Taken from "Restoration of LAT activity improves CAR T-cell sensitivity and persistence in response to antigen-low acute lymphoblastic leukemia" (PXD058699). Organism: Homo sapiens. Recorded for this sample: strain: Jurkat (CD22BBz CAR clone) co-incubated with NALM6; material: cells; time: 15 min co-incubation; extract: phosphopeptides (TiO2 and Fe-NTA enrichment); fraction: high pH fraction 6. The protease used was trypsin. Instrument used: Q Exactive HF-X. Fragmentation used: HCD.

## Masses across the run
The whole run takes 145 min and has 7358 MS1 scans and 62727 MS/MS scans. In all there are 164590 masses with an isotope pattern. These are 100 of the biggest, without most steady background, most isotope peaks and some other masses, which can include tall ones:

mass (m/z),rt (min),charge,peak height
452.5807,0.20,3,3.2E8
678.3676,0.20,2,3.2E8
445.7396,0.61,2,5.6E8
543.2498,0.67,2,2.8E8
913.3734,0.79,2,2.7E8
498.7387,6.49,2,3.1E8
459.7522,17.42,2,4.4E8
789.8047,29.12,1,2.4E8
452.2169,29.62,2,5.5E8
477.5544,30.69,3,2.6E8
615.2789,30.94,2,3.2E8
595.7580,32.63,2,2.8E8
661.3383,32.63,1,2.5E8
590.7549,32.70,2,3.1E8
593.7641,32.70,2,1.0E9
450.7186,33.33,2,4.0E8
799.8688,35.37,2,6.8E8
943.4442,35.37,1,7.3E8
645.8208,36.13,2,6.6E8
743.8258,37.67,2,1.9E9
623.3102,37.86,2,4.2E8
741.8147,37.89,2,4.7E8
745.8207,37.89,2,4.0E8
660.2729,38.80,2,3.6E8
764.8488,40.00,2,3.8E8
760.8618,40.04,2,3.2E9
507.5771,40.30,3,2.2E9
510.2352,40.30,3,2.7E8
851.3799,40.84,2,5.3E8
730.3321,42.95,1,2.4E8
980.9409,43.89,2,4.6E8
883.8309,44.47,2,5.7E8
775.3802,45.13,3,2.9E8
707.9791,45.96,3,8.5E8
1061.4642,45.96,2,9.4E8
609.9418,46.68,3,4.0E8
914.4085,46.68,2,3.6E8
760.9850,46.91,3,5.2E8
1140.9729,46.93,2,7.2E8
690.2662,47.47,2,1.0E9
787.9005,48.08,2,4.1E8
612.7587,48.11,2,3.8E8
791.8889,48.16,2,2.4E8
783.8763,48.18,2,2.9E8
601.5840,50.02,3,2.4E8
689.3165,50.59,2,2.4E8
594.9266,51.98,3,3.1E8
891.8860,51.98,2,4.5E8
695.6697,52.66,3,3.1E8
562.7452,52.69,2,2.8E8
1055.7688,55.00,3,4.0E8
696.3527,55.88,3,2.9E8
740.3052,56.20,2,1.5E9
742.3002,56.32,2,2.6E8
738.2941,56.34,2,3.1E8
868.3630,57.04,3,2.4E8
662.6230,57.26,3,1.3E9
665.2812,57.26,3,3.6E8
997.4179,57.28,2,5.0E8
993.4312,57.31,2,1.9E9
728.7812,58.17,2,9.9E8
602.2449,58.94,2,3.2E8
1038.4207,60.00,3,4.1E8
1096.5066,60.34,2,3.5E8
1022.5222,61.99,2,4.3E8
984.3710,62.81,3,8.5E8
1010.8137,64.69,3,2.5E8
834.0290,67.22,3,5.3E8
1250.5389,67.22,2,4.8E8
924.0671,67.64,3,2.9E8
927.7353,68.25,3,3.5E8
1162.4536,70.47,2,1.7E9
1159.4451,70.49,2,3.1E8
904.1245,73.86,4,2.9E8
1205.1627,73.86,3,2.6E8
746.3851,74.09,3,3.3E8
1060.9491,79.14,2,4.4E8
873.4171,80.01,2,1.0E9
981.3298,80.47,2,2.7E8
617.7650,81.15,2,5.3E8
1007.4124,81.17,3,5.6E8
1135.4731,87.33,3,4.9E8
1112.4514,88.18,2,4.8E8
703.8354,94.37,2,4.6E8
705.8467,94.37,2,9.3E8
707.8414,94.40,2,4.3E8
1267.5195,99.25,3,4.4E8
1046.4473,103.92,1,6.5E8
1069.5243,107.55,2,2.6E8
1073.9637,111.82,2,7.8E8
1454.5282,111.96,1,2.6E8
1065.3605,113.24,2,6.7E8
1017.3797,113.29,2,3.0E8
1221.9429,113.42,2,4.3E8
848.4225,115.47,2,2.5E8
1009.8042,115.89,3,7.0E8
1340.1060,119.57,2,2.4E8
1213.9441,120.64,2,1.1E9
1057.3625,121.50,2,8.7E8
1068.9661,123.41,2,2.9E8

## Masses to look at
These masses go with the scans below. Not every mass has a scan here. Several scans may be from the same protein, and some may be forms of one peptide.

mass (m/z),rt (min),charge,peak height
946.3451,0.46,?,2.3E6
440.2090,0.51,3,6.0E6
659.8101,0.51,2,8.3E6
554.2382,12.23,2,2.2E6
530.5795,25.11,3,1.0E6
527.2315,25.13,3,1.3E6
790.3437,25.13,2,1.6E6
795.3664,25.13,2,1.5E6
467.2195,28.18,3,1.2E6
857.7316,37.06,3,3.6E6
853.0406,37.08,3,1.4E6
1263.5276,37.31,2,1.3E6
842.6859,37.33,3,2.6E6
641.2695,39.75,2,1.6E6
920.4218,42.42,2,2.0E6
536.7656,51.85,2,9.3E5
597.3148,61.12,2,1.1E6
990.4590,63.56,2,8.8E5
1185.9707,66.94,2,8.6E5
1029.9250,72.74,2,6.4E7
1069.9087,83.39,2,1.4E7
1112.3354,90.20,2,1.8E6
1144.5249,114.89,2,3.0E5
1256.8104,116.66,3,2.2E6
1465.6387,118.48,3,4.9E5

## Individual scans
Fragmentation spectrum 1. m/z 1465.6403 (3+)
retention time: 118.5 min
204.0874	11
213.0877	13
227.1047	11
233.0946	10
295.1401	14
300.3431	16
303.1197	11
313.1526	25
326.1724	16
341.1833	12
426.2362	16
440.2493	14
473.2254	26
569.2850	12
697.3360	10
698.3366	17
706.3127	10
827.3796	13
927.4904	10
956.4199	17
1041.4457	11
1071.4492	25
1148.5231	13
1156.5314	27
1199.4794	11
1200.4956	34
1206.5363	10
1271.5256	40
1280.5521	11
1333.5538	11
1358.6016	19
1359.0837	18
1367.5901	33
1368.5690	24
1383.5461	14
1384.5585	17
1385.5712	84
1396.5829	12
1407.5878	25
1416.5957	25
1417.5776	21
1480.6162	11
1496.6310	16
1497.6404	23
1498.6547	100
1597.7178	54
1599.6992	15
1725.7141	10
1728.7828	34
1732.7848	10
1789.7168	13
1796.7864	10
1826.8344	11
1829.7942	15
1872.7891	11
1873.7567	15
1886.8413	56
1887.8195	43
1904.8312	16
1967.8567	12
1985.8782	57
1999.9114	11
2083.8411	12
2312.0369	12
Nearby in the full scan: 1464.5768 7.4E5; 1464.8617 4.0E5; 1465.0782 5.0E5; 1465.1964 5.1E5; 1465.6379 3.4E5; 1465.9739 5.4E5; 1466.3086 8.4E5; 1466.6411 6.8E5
Call: VASTMTDGANT[+79.9663]MIEHDDTLPSQLGTMVINAEDEEEEGTMK[+4.0251]
Match confidence: 0.40
Runners-up: VASTMTDGANTMIEHDDT[+79.9663]LPSQLGTMVINAEDEEEEGTMK[+4.0251] (0.35); VAS[+79.9663]TMTDGANTMIEHDDTLPSQLGTMVINAEDEEEEGTMK[+4.0251] (0.05)
The peaks do not settle the modification site.
Source protein: Serine/threonine-protein kinase 4 (STK4, Q13043), if the peptide is right
Fragment annotation for the leading candidate:
* 233.0946 = internal TM
* 295.1401 = internal PSQ-H2O
* 313.1526 = internal PSQ
* 341.1833 = b4-H2O
* 426.2362 = internal LPSQ
* 440.2493 = y4
* 569.2850 = y5
* 698.3366 = y6
* 706.3127 = b7
* 827.3796 = y7
* 956.4199 = y8
* 1071.4492 = y9
* 1156.5314 = y21^2
* 1200.4956 = y10
* 1271.5256 = y11
* 1385.5712 = y12
* 1480.6162 = y13-H2O
* 1498.6547 = y13
* 1597.7178 = y14
* 1728.7828 = y15
* 1829.7942 = y16
* 1872.7891 = b18-H3PO4
* 1886.8413 = y17
* 1904.8312 = b35-H2O^2
* 1985.8782 = b19-H3PO4
* 1999.9114 = y18
* 2083.8411 = b19
* 2312.0369 = y21

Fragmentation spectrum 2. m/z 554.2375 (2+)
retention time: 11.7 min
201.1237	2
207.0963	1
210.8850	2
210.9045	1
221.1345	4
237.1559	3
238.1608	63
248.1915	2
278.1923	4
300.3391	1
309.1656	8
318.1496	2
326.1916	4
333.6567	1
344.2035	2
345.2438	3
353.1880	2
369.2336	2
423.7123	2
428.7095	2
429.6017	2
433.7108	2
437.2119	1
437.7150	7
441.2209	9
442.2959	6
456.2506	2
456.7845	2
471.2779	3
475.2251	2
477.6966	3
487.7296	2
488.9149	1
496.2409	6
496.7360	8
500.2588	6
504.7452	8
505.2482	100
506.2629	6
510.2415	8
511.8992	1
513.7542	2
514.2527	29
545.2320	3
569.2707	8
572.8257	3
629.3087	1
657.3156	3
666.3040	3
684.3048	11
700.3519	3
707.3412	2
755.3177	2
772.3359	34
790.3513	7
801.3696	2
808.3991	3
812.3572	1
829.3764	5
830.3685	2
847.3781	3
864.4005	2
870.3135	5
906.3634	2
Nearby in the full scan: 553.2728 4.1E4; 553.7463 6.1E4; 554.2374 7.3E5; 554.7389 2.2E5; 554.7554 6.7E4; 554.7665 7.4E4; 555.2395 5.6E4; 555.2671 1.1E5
Call: YR[+6.0201]DS[+79.9663]FDGR[+6.0201]
Match confidence: 0.99
Source protein: Nuclear receptor coactivator 5 (NCOA5, Q9HCD5)
Fragment annotation:
* 221.1345 = y2-NH3
* 238.1608 = y2
* 309.1656 = b2-NH3
* 326.1916 = b2
* 353.1880 = y3
* 423.7123 = y7-H3PO4^2
* 441.2209 = b3
* 500.2588 = y4
* 505.2482 = precursor-H3PO4^2
* 510.2415 = b4-H3PO4
* 545.2320 = precursor-H2O^2
* 657.3156 = b5-H3PO4
* 684.3048 = y6-H3PO4
* 772.3359 = b6-H3PO4
* 870.3135 = b6

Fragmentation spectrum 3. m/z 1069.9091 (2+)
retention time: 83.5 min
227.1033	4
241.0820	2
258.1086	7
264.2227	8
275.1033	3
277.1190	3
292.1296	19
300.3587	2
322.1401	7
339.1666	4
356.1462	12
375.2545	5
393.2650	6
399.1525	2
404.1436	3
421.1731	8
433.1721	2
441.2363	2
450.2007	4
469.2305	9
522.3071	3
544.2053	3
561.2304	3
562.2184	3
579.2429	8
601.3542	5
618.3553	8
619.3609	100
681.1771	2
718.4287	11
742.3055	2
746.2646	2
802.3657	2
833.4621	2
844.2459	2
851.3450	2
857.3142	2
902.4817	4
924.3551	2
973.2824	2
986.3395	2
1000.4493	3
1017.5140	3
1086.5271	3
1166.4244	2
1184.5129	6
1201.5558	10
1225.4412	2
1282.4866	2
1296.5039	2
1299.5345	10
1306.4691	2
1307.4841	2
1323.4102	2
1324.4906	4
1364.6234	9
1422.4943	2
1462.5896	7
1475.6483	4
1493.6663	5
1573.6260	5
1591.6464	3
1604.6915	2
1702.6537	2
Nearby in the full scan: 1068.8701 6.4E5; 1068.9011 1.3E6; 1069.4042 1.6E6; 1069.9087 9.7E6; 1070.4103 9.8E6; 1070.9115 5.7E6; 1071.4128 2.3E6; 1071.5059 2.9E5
Call: SAYQEYDS[+79.9663]DS[+79.9663]DVPEELK[+4.0251]
Match confidence: 0.99
Source protein: Syndetin (VPS50, Q96JG6)
Fragment annotation:
* 227.1033 = internal PE
* 258.1086 = internal QE
* 264.2227 = y2
* 292.1296 = internal YQ
* 322.1401 = b3
* 356.1462 = internal PEE
* 375.2545 = y3-H2O
* 393.2650 = y3
* 421.1731 = internal YQE
* 433.1721 = b4-NH3
* 450.2007 = b4
* 469.2305 = internal PEEL
* 522.3071 = y4
* 561.2304 = b5-H2O
* 562.2184 = b5-NH3
* 579.2429 = b5
* 601.3542 = y5-H2O
* 619.3609 = y5
* 718.4287 = y6
* 742.3055 = b6
* 833.4621 = y7
* 902.4817 = y8-H3PO4
* 1000.4493 = y8
* 1017.5140 = y9-H3PO4
* 1184.5129 = y10-H3PO4
* 1282.4866 = y10
* 1299.5345 = y11-H3PO4
* 1323.4102 = b11-H3PO4
* 1462.5896 = y12-H3PO4
* 1591.6464 = y13-H3PO4

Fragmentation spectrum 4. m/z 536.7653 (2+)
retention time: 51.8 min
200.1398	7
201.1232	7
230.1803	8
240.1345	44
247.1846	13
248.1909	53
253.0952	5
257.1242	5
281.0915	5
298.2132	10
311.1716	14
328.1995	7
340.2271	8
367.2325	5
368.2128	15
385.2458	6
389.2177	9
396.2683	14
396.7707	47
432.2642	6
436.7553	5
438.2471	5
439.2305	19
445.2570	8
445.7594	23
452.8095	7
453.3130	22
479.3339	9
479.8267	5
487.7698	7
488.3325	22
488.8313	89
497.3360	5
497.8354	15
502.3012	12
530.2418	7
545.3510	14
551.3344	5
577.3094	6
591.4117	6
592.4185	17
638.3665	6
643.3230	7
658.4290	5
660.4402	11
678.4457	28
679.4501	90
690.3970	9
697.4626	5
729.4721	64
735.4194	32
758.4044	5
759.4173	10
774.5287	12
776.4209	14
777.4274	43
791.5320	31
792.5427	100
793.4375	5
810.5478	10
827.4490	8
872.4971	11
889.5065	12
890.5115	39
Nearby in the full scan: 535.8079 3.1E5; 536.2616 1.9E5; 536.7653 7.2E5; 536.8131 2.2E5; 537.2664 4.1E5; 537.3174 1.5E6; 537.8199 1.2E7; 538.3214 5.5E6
Call: S[+79.9663]LGPSLATDK[+4.0251]
Match confidence: 0.75
Source protein: Thioredoxin-related transmembrane protein 1 (TMX1, Q9H3N1), if the peptide is right
Fragment annotation:
* 240.1345 = b3-H3PO4
* 253.0952 = a2
* 281.0915 = b2
* 311.1716 = y6-NH3^2
* 368.2128 = y7^2
* 438.2471 = y4
* 551.3344 = y5
* 638.3665 = y6
* 735.4194 = y7

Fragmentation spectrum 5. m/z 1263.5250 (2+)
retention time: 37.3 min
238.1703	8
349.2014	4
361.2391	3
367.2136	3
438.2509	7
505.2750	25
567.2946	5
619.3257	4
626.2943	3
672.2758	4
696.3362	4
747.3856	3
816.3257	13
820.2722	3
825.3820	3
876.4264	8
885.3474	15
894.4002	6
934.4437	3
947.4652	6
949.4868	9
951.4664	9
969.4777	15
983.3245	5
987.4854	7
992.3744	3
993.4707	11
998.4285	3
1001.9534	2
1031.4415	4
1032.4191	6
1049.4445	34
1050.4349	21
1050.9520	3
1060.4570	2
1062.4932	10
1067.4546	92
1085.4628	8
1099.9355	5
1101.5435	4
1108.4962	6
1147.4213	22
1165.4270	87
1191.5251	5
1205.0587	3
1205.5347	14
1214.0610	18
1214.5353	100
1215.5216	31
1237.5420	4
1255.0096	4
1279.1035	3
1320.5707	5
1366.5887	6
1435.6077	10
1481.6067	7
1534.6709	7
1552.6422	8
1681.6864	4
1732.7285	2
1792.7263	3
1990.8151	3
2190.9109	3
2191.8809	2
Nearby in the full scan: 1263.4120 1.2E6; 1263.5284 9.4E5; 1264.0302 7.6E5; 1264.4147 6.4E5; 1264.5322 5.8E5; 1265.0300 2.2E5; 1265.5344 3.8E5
Call: K[+4.0251]VEEEQEADEEDVS[+79.9663]EEEAESK[+4.0251]
Match confidence: 0.99
Source protein: Thioredoxin-related transmembrane protein 1 (TMX1, Q9H3N1)
Fragment annotation:
* 238.1703 = y2
* 349.2014 = y3-H2O
* 361.2391 = b3
* 367.2136 = y3
* 438.2509 = y4
* 567.2946 = y5
* 619.3257 = b5
* 696.3362 = y6
* 747.3856 = b6
* 825.3820 = y7
* 876.4264 = b7
* 894.4002 = y8-H3PO4
* 947.4652 = b8
* 992.3744 = y8
* 993.4707 = y9-H3PO4
* 1031.4415 = b18-H3PO4^2
* 1062.4932 = b9
* 1108.4962 = y10-H3PO4
* 1191.5251 = b10
* 1214.5353 = precursor-H3PO4^2
* 1237.5420 = y11-H3PO4
* 1255.0096 = precursor-NH3^2
* 1320.5707 = b11
* 1366.5887 = y12-H3PO4
* 1435.6077 = b12
* 1481.6067 = y13-H3PO4
* 1534.6709 = b13
* 1552.6422 = y14-H3PO4
* 1681.6864 = y15-H3PO4
* 1732.7285 = b15-H3PO4
* 1990.8151 = b17-H3PO4
* 2190.9109 = b19-H3PO4

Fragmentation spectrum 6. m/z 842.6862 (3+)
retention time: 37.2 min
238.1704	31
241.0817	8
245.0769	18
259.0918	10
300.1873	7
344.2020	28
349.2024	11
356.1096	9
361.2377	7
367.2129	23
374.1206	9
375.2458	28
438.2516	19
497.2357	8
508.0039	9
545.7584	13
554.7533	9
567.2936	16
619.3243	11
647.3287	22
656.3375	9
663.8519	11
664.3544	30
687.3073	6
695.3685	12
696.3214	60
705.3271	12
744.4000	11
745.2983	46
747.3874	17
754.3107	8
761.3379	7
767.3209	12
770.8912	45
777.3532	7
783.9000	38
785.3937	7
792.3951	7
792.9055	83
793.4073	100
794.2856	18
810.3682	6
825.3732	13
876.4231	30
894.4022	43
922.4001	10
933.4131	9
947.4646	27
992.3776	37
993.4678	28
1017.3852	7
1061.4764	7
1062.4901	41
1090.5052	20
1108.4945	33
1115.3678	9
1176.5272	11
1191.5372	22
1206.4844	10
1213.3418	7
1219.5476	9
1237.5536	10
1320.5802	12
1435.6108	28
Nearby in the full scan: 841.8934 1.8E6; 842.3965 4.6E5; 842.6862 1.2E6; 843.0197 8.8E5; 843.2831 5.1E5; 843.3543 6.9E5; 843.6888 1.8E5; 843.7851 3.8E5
The same neutral mass as scan 5, in a different charge state and at about the same time. Recurring here: that scan's b11, b12, y2, y3, y4, y5, y7 and y8.
Call: K[+4.0251]VEEEQEADEEDVS[+79.9663]EEEAESK[+4.0251]
Match confidence: 0.99
Source protein: Thioredoxin-related transmembrane protein 1 (TMX1, Q9H3N1)
Fragment annotation:
* 238.1704 = y2
* 241.0817 = internal EE-H2O
* 245.0769 = internal DE
* 259.0918 = internal EE
* 349.2024 = y3-H2O
* 356.1096 = internal DEE-H2O
* 361.2377 = b3
* 367.2129 = y3
* 374.1206 = internal DEE
* 438.2516 = y4
* 497.2357 = y9-H3PO4^2
* 554.7533 = y10-H3PO4^2
* 567.2936 = y5
* 619.3243 = b5
* 747.3874 = b6
* 825.3732 = y7
* 876.4231 = b7
* 894.4022 = y8-H3PO4
* 947.4646 = b8
* 992.3776 = y8
* 993.4678 = y9-H3PO4
* 1062.4901 = b9
* 1108.4945 = y10-H3PO4
* 1191.5372 = b10
* 1206.4844 = y10
* 1237.5536 = y11-H3PO4
* 1320.5802 = b11
* 1435.6108 = b12

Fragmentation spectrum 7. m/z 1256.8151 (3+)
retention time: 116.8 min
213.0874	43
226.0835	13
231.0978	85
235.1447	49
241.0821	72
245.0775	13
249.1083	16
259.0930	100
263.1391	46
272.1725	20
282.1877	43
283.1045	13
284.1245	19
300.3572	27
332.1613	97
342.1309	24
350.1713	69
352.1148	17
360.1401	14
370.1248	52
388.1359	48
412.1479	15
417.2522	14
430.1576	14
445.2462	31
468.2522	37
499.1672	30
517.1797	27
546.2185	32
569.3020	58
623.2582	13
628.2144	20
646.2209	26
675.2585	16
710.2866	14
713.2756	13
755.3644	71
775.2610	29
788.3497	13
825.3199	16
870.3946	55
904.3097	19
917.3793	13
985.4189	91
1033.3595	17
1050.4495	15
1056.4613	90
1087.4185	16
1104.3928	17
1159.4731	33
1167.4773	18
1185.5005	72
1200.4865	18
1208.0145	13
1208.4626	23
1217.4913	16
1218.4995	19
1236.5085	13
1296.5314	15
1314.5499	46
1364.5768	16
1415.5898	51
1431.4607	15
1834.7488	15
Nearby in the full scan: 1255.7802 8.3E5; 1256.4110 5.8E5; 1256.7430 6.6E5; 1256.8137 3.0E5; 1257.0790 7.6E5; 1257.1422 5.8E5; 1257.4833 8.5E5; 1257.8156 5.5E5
Call: ENGEPDAFDELFDADGDGES[+79.9663]YTEEADDGETGETR[+6.0201]
Match confidence: 0.85
Source protein: Protein MCM10 homolog (MCM10, Q7L590)
Fragment annotation:
* 226.0835 = b2-H2O
* 282.1877 = y2
* 283.1045 = b3-H2O
* 284.1245 = internal GEP
* 342.1309 = internal EPD
* 360.1401 = internal TEE
* 412.1479 = b4-H2O
* 430.1576 = b4
* 468.2522 = y4
* 546.2185 = internal PDAFD
* 569.3020 = y5
* 713.2756 = b7
* 755.3644 = y7
* 870.3946 = y8
* 917.3793 = y17-H3PO4^2
* 985.4189 = y9
* 1056.4613 = y10
* 1185.5005 = y11
* 1217.4913 = b11
* 1218.4995 = b11 M+1
* 1296.5314 = y12-H2O
* 1314.5499 = y12
* 1364.5768 = b12
* 1415.5898 = y13

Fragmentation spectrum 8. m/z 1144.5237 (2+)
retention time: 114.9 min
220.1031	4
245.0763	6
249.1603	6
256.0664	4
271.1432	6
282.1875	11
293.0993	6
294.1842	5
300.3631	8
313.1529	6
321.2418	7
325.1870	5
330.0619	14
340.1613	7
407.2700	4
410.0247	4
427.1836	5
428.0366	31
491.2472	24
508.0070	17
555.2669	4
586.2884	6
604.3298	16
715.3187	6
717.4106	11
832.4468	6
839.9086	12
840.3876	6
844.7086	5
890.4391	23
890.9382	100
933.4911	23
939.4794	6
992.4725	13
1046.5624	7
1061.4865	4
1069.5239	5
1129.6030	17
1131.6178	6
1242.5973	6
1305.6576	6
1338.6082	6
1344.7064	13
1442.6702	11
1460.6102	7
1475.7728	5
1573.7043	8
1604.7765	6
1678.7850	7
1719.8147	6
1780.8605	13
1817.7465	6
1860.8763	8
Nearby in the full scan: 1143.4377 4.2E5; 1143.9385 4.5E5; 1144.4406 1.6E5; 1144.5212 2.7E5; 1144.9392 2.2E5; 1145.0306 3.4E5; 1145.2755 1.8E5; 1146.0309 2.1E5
Call: AAQSLDEMSQT[+79.9663]ITDLLSEQK
Match confidence: 0.80
Runners-up: AAQSLDEMS[+79.9663]QTITDLLSEQK (0.15)
The peaks do not settle the modification site.
Source protein: RB1-inducible coiled-coil protein 1 (RB1CC1, Q8TDY2)
Fragment annotation for the leading candidate:
* 271.1432 = b3
* 340.1613 = b4-H2O
* 491.2472 = y4
* 586.2884 = b6
* 604.3298 = y5
* 715.3187 = b7
* 717.4106 = y6
* 832.4468 = y7
* 933.4911 = y8
* 1046.5624 = y9
* 1129.6030 = y10-H3PO4
* 1338.6082 = y11-NH3
* 1344.7064 = y12-H3PO4
* 1442.6702 = y12
* 1573.7043 = y13
* 1604.7765 = y14-H3PO4
* 1719.8147 = y15-H3PO4

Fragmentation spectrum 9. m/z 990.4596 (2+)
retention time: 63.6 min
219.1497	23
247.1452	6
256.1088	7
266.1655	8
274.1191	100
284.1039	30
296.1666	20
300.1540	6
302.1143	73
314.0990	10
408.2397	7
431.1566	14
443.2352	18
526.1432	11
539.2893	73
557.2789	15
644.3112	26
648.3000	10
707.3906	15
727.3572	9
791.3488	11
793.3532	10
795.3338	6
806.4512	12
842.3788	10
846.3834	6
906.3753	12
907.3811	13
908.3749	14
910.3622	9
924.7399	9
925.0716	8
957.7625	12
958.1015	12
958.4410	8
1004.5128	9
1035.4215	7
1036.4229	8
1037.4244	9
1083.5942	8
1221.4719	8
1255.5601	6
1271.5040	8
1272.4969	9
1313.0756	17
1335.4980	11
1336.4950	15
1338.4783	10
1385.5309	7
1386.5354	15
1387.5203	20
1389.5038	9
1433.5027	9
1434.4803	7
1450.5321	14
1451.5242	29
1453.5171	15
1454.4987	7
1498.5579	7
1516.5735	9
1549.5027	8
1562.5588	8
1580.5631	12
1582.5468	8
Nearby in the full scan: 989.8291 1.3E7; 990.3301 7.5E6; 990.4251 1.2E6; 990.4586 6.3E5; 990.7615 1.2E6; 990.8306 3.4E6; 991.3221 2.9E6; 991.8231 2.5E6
Call: FLQSSSEVES[+79.9663]PAVPSSSR[+6.0201]
Match confidence: 0.55
Source protein: Protein MCM10 homolog (MCM10, Q7L590), if the peptide is right
Fragment annotation:
* 539.2893 = y5
* 806.4512 = y8
* 1004.5128 = y10-H3PO4
* 1271.5040 = b11
* 1272.4969 = b11 M+1

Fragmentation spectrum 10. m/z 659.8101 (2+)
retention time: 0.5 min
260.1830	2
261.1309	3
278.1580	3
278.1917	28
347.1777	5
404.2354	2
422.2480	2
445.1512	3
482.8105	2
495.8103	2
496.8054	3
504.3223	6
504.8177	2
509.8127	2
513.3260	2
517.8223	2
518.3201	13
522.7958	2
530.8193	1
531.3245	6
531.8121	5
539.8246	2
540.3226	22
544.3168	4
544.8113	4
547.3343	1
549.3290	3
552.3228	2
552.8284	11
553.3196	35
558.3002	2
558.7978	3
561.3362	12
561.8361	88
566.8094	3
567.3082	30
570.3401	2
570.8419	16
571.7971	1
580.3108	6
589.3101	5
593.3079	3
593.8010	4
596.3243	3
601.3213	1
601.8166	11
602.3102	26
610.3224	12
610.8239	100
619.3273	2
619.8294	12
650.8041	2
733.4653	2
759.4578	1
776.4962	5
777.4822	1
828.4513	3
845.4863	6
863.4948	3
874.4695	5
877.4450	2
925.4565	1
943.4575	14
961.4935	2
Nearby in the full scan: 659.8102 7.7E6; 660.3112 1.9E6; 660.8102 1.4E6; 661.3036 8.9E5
Call: DR[+6.0201]S[+79.9663]PIR[+6.0201]GS[+79.9663]PR[+6.0201]
Match confidence: 0.98
Source protein: Nuclear receptor coactivator 5 (NCOA5, Q9HCD5)
Fragment annotation:
* 260.1830 = y2-H2O
* 261.1309 = b2-NH3
* 278.1580 = b2
* 278.1917 = y2
* 347.1777 = b3-H3PO4
* 404.2354 = y4-H3PO4
* 445.1512 = b3
* 553.3196 = y9-H3PO4^2
* 602.3102 = y9^2
* 610.8239 = precursor-H3PO4^2
* 650.8041 = precursor-H2O^2
* 776.4962 = y7-H3PO4
* 874.4695 = y7
* 943.4575 = b8-H3PO4

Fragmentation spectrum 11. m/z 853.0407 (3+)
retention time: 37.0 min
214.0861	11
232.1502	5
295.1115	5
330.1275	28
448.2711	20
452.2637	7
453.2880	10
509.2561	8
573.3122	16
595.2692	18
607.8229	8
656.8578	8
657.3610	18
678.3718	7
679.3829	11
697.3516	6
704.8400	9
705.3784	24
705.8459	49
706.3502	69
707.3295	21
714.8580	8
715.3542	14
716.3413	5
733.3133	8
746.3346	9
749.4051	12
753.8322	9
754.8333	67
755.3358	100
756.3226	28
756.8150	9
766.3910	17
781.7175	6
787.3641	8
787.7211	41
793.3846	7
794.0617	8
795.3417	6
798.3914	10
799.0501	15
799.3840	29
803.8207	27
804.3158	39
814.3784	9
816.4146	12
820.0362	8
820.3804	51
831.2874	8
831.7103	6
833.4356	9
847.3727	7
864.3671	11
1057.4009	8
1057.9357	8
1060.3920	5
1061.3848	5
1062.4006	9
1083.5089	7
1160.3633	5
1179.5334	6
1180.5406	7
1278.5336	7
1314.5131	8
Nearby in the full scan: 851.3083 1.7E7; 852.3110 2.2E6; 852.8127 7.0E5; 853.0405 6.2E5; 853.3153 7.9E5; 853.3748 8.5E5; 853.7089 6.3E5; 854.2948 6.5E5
Call: FM[+15.9949]EQSRS[+79.9663]PSVS[+79.9663]PSKQPVSTSSK
Match confidence: 0.80
Runners-up: FM[+15.9949]EQS[+79.9663]RSPSVS[+79.9663]PSKQPVSTSSK (0.05)
The peaks do not settle the modification site.
Source protein: Syndetin (VPS50, Q96JG6)
Fragment annotation for the leading candidate:
* 295.1115 = b2
* 509.2561 = y5
* 573.3122 = y11^2
* 607.8229 = y12-H3PO4^2
* 657.3610 = y13-H3PO4^2
* 705.3784 = y7
* 706.3502 = y13^2
* 749.4051 = y15-H3PO4^2
* 795.3417 = b6
* 798.3914 = y15^2
* 816.4146 = y8-NH3
* 820.3804 = precursor-H3PO4^3
* 831.7103 = precursor-CH4SO^3
* 833.4356 = y8
* 847.3727 = precursor-NH3^3
* 864.3671 = b7-H3PO4
* 1314.5131 = b11-H3PO4

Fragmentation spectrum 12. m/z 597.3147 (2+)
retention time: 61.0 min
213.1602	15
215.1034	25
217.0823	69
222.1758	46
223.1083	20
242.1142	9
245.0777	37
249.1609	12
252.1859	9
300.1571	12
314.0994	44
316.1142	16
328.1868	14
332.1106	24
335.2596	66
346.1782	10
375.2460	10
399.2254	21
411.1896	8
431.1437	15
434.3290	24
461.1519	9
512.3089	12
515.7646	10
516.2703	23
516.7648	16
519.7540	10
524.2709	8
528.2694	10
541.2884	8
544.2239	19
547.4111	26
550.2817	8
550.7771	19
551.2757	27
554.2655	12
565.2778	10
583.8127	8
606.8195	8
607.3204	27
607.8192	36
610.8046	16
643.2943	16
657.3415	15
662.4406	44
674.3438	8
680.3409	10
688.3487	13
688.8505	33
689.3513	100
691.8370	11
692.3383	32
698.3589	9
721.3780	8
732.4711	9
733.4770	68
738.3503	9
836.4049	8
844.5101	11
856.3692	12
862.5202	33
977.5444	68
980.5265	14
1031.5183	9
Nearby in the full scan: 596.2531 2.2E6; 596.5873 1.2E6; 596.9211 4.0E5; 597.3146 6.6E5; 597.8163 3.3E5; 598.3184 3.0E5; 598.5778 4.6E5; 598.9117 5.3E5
Call: DTDEADLVLAK[+4.0251]
Match confidence: 0.99
Source protein: Chromobox protein homolog 5 (CBX5, P45973)
Fragment annotation:
* 217.0823 = b2
* 222.1758 = y2
* 300.1571 = internal ADL
* 314.0994 = b3-H2O
* 316.1142 = internal DEA
* 328.1868 = internal DLV
* 332.1106 = b3
* 335.2596 = y3
* 399.2254 = internal ADLV
* 431.1437 = internal DEAD
* 434.3290 = y4
* 461.1519 = b4
* 547.4111 = y5
* 662.4406 = y6
* 733.4770 = y7
* 844.5101 = y8-H2O
* 862.5202 = y8
* 977.5444 = y9

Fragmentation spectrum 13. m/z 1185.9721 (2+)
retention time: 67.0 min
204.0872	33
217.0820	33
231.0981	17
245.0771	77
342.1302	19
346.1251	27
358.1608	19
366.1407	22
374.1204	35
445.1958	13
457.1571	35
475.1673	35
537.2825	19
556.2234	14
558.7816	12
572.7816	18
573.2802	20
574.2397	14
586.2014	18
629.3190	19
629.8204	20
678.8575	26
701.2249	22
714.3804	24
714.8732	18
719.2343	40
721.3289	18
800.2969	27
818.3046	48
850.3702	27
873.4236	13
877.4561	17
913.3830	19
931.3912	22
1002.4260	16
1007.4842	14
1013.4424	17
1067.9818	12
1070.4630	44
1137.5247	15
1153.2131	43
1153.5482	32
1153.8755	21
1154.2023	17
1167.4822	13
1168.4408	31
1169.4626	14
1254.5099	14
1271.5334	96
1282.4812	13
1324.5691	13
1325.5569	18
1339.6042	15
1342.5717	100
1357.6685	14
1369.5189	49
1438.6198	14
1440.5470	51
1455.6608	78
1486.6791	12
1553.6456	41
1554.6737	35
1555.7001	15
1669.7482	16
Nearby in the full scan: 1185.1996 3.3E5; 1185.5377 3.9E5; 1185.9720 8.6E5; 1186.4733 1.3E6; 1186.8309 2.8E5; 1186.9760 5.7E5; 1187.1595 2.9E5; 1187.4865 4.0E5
Call: DEETEDVLASNGYES[+79.9663]DEQEK[+4.0251]
Match confidence: 0.99
Source protein: Syndetin (VPS50, Q96JG6)
Fragment annotation:
* 217.0820 = a2
* 231.0981 = internal ET
* 245.0771 = b2
* 346.1251 = a3
* 374.1204 = b3
* 445.1958 = internal TEDV
* 457.1571 = b4-H2O
* 475.1673 = b4
* 537.2825 = y4
* 586.2014 = b5-H2O
* 701.2249 = b6-H2O
* 719.2343 = b6
* 721.3289 = y6-H3PO4
* 800.2969 = b7-H2O
* 818.3046 = b7
* 850.3702 = y7-H3PO4
* 913.3830 = b8-H2O
* 931.3912 = b8
* 1002.4260 = b9
* 1013.4424 = y8-H3PO4
* 1070.4630 = y9-H3PO4
* 1168.4408 = y9
* 1271.5334 = y11-H3PO4
* 1282.4812 = y10
* 1342.5717 = y12-H3PO4
* 1369.5189 = y11
* 1440.5470 = y12
* 1455.6608 = y13-H3PO4
* 1553.6456 = y13
* 1669.7482 = y15-H3PO4

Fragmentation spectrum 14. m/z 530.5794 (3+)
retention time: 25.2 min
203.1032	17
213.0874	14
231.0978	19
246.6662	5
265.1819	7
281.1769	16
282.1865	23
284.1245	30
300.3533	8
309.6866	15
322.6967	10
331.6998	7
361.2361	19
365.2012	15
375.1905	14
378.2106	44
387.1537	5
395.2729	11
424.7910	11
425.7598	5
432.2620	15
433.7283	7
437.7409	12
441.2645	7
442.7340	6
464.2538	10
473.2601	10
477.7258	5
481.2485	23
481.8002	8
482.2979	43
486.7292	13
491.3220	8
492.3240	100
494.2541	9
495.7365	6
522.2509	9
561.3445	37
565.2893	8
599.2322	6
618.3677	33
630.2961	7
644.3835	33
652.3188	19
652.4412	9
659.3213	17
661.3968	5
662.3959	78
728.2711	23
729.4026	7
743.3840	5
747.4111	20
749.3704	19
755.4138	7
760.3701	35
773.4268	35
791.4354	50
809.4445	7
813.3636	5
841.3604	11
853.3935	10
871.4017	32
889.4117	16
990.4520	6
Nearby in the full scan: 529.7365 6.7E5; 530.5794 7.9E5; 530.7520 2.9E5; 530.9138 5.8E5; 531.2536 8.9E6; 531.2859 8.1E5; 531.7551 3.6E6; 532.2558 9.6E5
Call: GR[+6.0201]S[+79.9663]PDELPSAGGDGGK[+4.0251]
Match confidence: 0.90
Source protein: Protein diaphanous homolog 1 (DIAPH1, O60610)
Fragment annotation:
* 265.1819 = y3
* 375.1905 = y9^2
* 387.1537 = b3
* 494.2541 = y6
* 565.2893 = y7
* 599.2322 = b5
* 630.2961 = b6-H3PO4
* 652.3188 = y8
* 728.2711 = b6
* 743.3840 = b7-H3PO4
* 749.3704 = y9
* 813.3636 = a7
* 841.3604 = b7

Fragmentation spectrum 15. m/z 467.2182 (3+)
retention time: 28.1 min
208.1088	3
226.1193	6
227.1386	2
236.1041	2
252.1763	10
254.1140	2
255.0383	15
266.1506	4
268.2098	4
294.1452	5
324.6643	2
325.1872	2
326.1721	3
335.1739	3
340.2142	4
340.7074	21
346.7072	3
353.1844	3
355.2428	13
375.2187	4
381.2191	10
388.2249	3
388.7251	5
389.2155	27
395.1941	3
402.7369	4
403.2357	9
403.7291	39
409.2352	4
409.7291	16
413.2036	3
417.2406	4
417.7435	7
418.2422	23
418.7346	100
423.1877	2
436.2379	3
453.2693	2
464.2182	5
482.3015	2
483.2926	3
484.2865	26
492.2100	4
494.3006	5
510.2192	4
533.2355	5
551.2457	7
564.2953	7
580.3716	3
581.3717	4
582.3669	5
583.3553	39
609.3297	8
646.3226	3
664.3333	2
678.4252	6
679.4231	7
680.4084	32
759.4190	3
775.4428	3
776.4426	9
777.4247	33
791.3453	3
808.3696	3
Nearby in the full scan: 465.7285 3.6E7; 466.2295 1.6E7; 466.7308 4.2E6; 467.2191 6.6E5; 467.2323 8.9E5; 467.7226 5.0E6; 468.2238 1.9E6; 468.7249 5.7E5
Call: FR[+6.0201]GS[+79.9663]QEDLEAR[+6.0201]
Match confidence: 0.80
Source protein: Phosphatidylinositol polyphosphate 5-phosphatase type IV (INPP5E, Q9NRR6), if the peptide is right
Fragment annotation:
* 252.1763 = y2
* 381.2191 = y3
* 436.2379 = b4-H3PO4
* 494.3006 = y4
* 510.2192 = b8^2
* 564.2953 = b5-H3PO4
* 609.3297 = y5
* 808.3696 = b7-H3PO4

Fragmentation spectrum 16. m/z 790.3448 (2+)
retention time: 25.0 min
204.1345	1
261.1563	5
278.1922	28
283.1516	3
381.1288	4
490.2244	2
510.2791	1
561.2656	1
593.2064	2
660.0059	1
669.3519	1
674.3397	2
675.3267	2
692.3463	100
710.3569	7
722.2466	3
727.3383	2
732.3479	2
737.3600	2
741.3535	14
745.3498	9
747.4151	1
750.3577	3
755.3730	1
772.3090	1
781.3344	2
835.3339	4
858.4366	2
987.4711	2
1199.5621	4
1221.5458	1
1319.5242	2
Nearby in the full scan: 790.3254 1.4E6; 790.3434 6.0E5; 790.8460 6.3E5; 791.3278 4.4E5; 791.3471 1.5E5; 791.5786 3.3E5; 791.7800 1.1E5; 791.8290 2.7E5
Call: GRS[+79.9663]PDELPSAGGDGGK
Match confidence: 0.99
Source protein: Protein diaphanous homolog 1 (DIAPH1, O60610)
Fragment annotation:
* 204.1345 = y2
* 261.1563 = y3
* 283.1516 = b3-H3PO4
* 381.1288 = b3
* 490.2244 = y6
* 561.2656 = y7
* 593.2064 = b5
* 722.2466 = b6
* 727.3383 = y9-H2O
* 737.3600 = b7-H3PO4
* 741.3535 = precursor-H3PO4^2
* 745.3498 = y9
* 781.3344 = precursor-H2O^2
* 835.3339 = b7
* 858.4366 = y10
* 987.4711 = y11
* 1199.5621 = y13
* 1221.5458 = b13-H3PO4
* 1319.5242 = b13

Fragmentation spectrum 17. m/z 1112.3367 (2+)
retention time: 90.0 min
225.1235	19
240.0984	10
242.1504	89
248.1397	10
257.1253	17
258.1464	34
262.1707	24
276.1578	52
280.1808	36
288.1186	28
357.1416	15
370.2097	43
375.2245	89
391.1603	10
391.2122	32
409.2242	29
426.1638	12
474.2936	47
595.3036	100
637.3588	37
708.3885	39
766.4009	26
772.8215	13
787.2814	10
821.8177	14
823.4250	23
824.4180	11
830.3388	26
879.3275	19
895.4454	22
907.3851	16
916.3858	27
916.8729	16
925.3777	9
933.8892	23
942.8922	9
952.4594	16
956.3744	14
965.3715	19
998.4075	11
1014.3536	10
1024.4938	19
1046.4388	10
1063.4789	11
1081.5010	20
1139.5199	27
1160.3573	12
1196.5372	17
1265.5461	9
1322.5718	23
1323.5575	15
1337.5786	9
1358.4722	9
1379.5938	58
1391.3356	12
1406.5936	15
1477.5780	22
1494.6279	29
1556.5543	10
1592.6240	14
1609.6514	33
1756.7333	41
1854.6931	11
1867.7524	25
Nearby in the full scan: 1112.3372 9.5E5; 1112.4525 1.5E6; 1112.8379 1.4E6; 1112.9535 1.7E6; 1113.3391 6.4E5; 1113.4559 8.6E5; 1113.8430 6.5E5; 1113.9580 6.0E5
Call: TADS[+79.9663]S[+79.9663]S[+79.9663]S[+79.9663]EDEEEYVVEK
Match confidence: 0.90
Runners-up: T[+79.9663]ADSS[+79.9663]S[+79.9663]S[+79.9663]EDEEEYVVEK (0.05)
The peaks do not settle the modification site.
Source protein: Chromobox protein homolog 5 (CBX5, P45973)
Fragment annotation for the leading candidate:
* 258.1464 = y2-H2O
* 276.1578 = y2
* 288.1186 = b3
* 357.1416 = b4-H3PO4
* 375.2245 = y3
* 474.2936 = y4
* 637.3588 = y5
* 766.4009 = y6
* 895.4454 = y7
* 1024.4938 = y8
* 1139.5199 = y9
* 1337.5786 = y11-H3PO4

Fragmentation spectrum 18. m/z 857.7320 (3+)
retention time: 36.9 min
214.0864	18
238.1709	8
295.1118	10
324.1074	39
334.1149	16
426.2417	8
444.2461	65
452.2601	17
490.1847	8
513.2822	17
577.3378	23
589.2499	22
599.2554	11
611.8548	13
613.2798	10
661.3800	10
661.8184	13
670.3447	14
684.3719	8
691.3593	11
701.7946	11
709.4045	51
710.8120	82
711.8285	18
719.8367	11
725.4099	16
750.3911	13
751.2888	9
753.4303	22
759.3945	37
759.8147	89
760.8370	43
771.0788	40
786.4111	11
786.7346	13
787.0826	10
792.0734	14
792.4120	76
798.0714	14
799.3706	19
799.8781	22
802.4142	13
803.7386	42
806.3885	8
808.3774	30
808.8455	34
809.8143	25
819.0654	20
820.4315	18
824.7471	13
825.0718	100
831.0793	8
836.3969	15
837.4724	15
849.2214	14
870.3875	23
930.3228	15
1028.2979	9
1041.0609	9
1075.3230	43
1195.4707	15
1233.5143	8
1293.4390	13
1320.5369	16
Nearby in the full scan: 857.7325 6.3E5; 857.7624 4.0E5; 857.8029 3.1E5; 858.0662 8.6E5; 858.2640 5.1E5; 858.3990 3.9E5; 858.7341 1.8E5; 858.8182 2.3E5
Call: FM[+15.9949]EQSR[+6.0201]S[+79.9663]PSVS[+79.9663]PSK[+4.0251]QPVSTSSK[+4.0251]
Match confidence: 0.65
Runners-up: FM[+15.9949]EQS[+79.9663]R[+6.0201]SPSVS[+79.9663]PSK[+4.0251]QPVSTSSK[+4.0251] (0.20)
The peaks do not settle the modification site.
Source protein: Syndetin (VPS50, Q96JG6)
Fragment annotation for the leading candidate:
* 238.1709 = y2
* 295.1118 = b2
* 513.2822 = y5
* 577.3378 = y11^2
* 611.8548 = y12-H3PO4^2
* 661.3800 = y13-H3PO4^2
* 709.4045 = y7
* 753.4303 = y15-H3PO4^2
* 802.4142 = y15^2
* 820.4315 = y8-NH3
* 825.0718 = precursor-H3PO4^3
* 836.3969 = precursor-CH4SO^3
* 870.3875 = b7-H3PO4
* 1233.5143 = b10-H2O
* 1320.5369 = b11-H3PO4

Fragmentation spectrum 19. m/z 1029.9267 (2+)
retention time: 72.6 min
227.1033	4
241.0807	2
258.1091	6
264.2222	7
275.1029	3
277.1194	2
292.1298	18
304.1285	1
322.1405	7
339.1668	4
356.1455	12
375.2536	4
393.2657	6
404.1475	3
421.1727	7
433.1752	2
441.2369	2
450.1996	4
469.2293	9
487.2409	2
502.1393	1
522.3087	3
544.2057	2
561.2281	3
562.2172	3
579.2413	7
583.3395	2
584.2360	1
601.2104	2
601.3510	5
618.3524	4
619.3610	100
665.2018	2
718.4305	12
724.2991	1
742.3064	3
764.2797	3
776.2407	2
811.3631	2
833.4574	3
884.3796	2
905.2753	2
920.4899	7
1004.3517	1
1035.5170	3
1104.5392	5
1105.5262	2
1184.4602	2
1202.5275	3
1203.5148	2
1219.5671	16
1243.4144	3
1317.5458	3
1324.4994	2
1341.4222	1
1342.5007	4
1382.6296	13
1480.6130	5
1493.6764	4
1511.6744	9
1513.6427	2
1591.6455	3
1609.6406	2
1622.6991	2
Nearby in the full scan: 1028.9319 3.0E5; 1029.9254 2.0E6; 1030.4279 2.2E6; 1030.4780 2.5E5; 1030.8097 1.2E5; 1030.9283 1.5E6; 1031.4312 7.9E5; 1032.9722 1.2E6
Relative to scan 3, this peptide measures about 79.96 Da lighter. Shared peaks include that scan's b5, b6, y2, y3, y4, y5, y6 and y7. Shifted by that mass: scan 3's y8 to 920.4899.
Call: SAYQEYDS[+79.9663]DSDVPEELK[+4.0251]
Match confidence: 0.99
Source protein: Syndetin (VPS50, Q96JG6)
Fragment annotation:
* 227.1033 = internal PE
* 258.1091 = internal QE
* 264.2222 = y2
* 292.1298 = internal YQ
* 304.1285 = b3-H2O
* 322.1405 = b3
* 356.1455 = internal PEE
* 375.2536 = y3-H2O
* 393.2657 = y3
* 421.1727 = internal YQE
* 433.1752 = b4-NH3
* 450.1996 = b4
* 469.2293 = internal PEEL
* 522.3087 = y4
* 561.2281 = b5-H2O
* 562.2172 = b5-NH3
* 579.2413 = b5
* 584.2360 = internal YQEY
* 601.3510 = y5-H2O
* 619.3610 = y5
* 718.4305 = y6
* 724.2991 = b6-H2O
* 742.3064 = b6
* 833.4574 = y7
* 920.4899 = y8
* 1035.5170 = y9
* 1104.5392 = y10-H3PO4
* 1219.5671 = y11-H3PO4
* 1317.5458 = y11
* 1341.4222 = b11
* 1342.5007 = b12-H3PO4
* 1382.6296 = y12-H3PO4
* 1480.6130 = y12
* 1511.6744 = y13-H3PO4
* 1591.6455 = y13-H2O
* 1609.6406 = y13

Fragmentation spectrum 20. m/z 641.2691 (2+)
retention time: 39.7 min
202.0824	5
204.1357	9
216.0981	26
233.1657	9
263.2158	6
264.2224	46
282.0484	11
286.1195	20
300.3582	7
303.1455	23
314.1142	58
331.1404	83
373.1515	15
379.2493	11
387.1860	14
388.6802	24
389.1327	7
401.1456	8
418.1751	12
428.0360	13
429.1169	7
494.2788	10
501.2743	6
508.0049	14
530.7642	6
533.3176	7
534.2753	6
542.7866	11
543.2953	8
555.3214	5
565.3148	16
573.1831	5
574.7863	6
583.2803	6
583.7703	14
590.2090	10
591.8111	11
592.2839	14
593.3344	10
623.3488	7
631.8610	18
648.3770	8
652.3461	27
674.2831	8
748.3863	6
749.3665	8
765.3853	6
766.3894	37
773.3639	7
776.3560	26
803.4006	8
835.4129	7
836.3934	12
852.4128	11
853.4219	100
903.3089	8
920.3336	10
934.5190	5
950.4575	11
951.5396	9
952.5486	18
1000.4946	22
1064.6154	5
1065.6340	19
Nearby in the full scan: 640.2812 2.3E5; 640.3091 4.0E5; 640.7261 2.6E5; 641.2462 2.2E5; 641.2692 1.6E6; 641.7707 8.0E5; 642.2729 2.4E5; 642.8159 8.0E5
Call: S[+79.9663]NFSNSADDIK[+4.0251]
Match confidence: 0.99
Source protein: Chromobox protein homolog 5 (CBX5, P45973)
Fragment annotation:
* 202.0824 = internal SN
* 264.2224 = y2
* 282.0484 = b2
* 331.1404 = b3-H3PO4
* 379.2493 = y3
* 389.1327 = internal SADD
* 418.1751 = b4-H3PO4
* 429.1169 = b3
* 494.2788 = y4
* 565.3148 = y5
* 592.2839 = precursor-H3PO4^2
* 652.3461 = y6
* 749.3665 = y7-NH3
* 766.3894 = y7
* 835.4129 = y8-H2O
* 836.3934 = y8-NH3
* 853.4219 = y8
* 920.3336 = b9-H3PO4
* 1000.4946 = y9

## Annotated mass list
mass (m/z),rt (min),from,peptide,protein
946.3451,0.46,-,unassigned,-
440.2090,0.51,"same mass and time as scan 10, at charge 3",DR[+6.0201]S[+79.9663]PIR[+6.0201]GS[+79.9663]PR[+6.0201],NCOA5
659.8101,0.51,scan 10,DR[+6.0201]S[+79.9663]PIR[+6.0201]GS[+79.9663]PR[+6.0201],NCOA5
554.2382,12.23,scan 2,YR[+6.0201]DS[+79.9663]FDGR[+6.0201],NCOA5
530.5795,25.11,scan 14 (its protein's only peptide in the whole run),GR[+6.0201]S[+79.9663]PDELPSAGGDGGK[+4.0251],DIAPH1 (rests on one peptide)
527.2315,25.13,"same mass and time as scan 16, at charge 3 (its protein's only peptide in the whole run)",GRS[+79.9663]PDELPSAGGDGGK,DIAPH1 (rests on one peptide)
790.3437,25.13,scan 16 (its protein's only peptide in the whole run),GRS[+79.9663]PDELPSAGGDGGK,DIAPH1 (rests on one peptide)
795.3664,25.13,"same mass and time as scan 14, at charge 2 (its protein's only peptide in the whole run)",GR[+6.0201]S[+79.9663]PDELPSAGGDGGK[+4.0251],DIAPH1 (rests on one peptide)
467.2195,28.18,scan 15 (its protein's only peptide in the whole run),FR[+6.0201]GS[+79.9663]QEDLEAR[+6.0201] (uncertain),"INPP5E, if the peptide is right (rests on one peptide)"
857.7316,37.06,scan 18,FM[+15.9949]EQSR[+6.0201]S[+79.9663]PSVS[+79.9663]PSK[+4.0251]QPVSTSSK[+4.0251] (site uncertain),VPS50
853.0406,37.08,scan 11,FM[+15.9949]EQSRS[+79.9663]PSVS[+79.9663]PSKQPVSTSSK (site uncertain),VPS50
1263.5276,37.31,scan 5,K[+4.0251]VEEEQEADEEDVS[+79.9663]EEEAESK[+4.0251],TMX1
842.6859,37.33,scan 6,K[+4.0251]VEEEQEADEEDVS[+79.9663]EEEAESK[+4.0251],TMX1
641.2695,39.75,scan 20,S[+79.9663]NFSNSADDIK[+4.0251],CBX5
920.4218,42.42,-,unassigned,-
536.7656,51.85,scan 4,S[+79.9663]LGPSLATDK[+4.0251] (uncertain),"TMX1, if the peptide is right"
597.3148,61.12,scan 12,DTDEADLVLAK[+4.0251],CBX5
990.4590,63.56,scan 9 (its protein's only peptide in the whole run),FLQSSSEVES[+79.9663]PAVPSSSR[+6.0201] (uncertain),"MCM10, if the peptide is right (rests on one peptide)"
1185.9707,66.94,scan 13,DEETEDVLASNGYES[+79.9663]DEQEK[+4.0251],VPS50
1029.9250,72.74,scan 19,SAYQEYDS[+79.9663]DSDVPEELK[+4.0251],VPS50
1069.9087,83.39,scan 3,SAYQEYDS[+79.9663]DS[+79.9663]DVPEELK[+4.0251],VPS50
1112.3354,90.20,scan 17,TADS[+79.9663]S[+79.9663]S[+79.9663]S[+79.9663]EDEEEYVVEK (site uncertain),CBX5
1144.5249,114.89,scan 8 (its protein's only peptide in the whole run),AAQSLDEMSQT[+79.9663]ITDLLSEQK (site uncertain),RB1CC1 (rests on one peptide)
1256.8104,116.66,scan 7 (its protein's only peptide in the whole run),ENGEPDAFDELFDADGDGES[+79.9663]YTEEADDGETGETR[+6.0201],MCM10 (rests on one peptide)
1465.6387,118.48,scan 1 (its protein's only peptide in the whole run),VASTMTDGANT[+79.9663]MIEHDDTLPSQLGTMVINAEDEEEEGTMK[+4.0251] (only a guess),"STK4, if the peptide is right (rests on one peptide)"

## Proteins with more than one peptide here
- Scans 2 and 10: 2 peptides of Nuclear receptor coactivator 5 (NCOA5, Q9HCD5). These scans cover residues 27-36 and 148-155 of its 579 residues.
- Scans 3, 11, 13, 18 and 19: 3 peptides of Syndetin (VPS50, Q96JG6). These scans cover residues 488-509 and 532-568 of its 964 residues.
- Scans 12, 17 and 20: 3 peptides of Chromobox protein homolog 5 (CBX5, P45973). These scans cover residues 8-24, 92-102 and 144-154 of its 191 residues.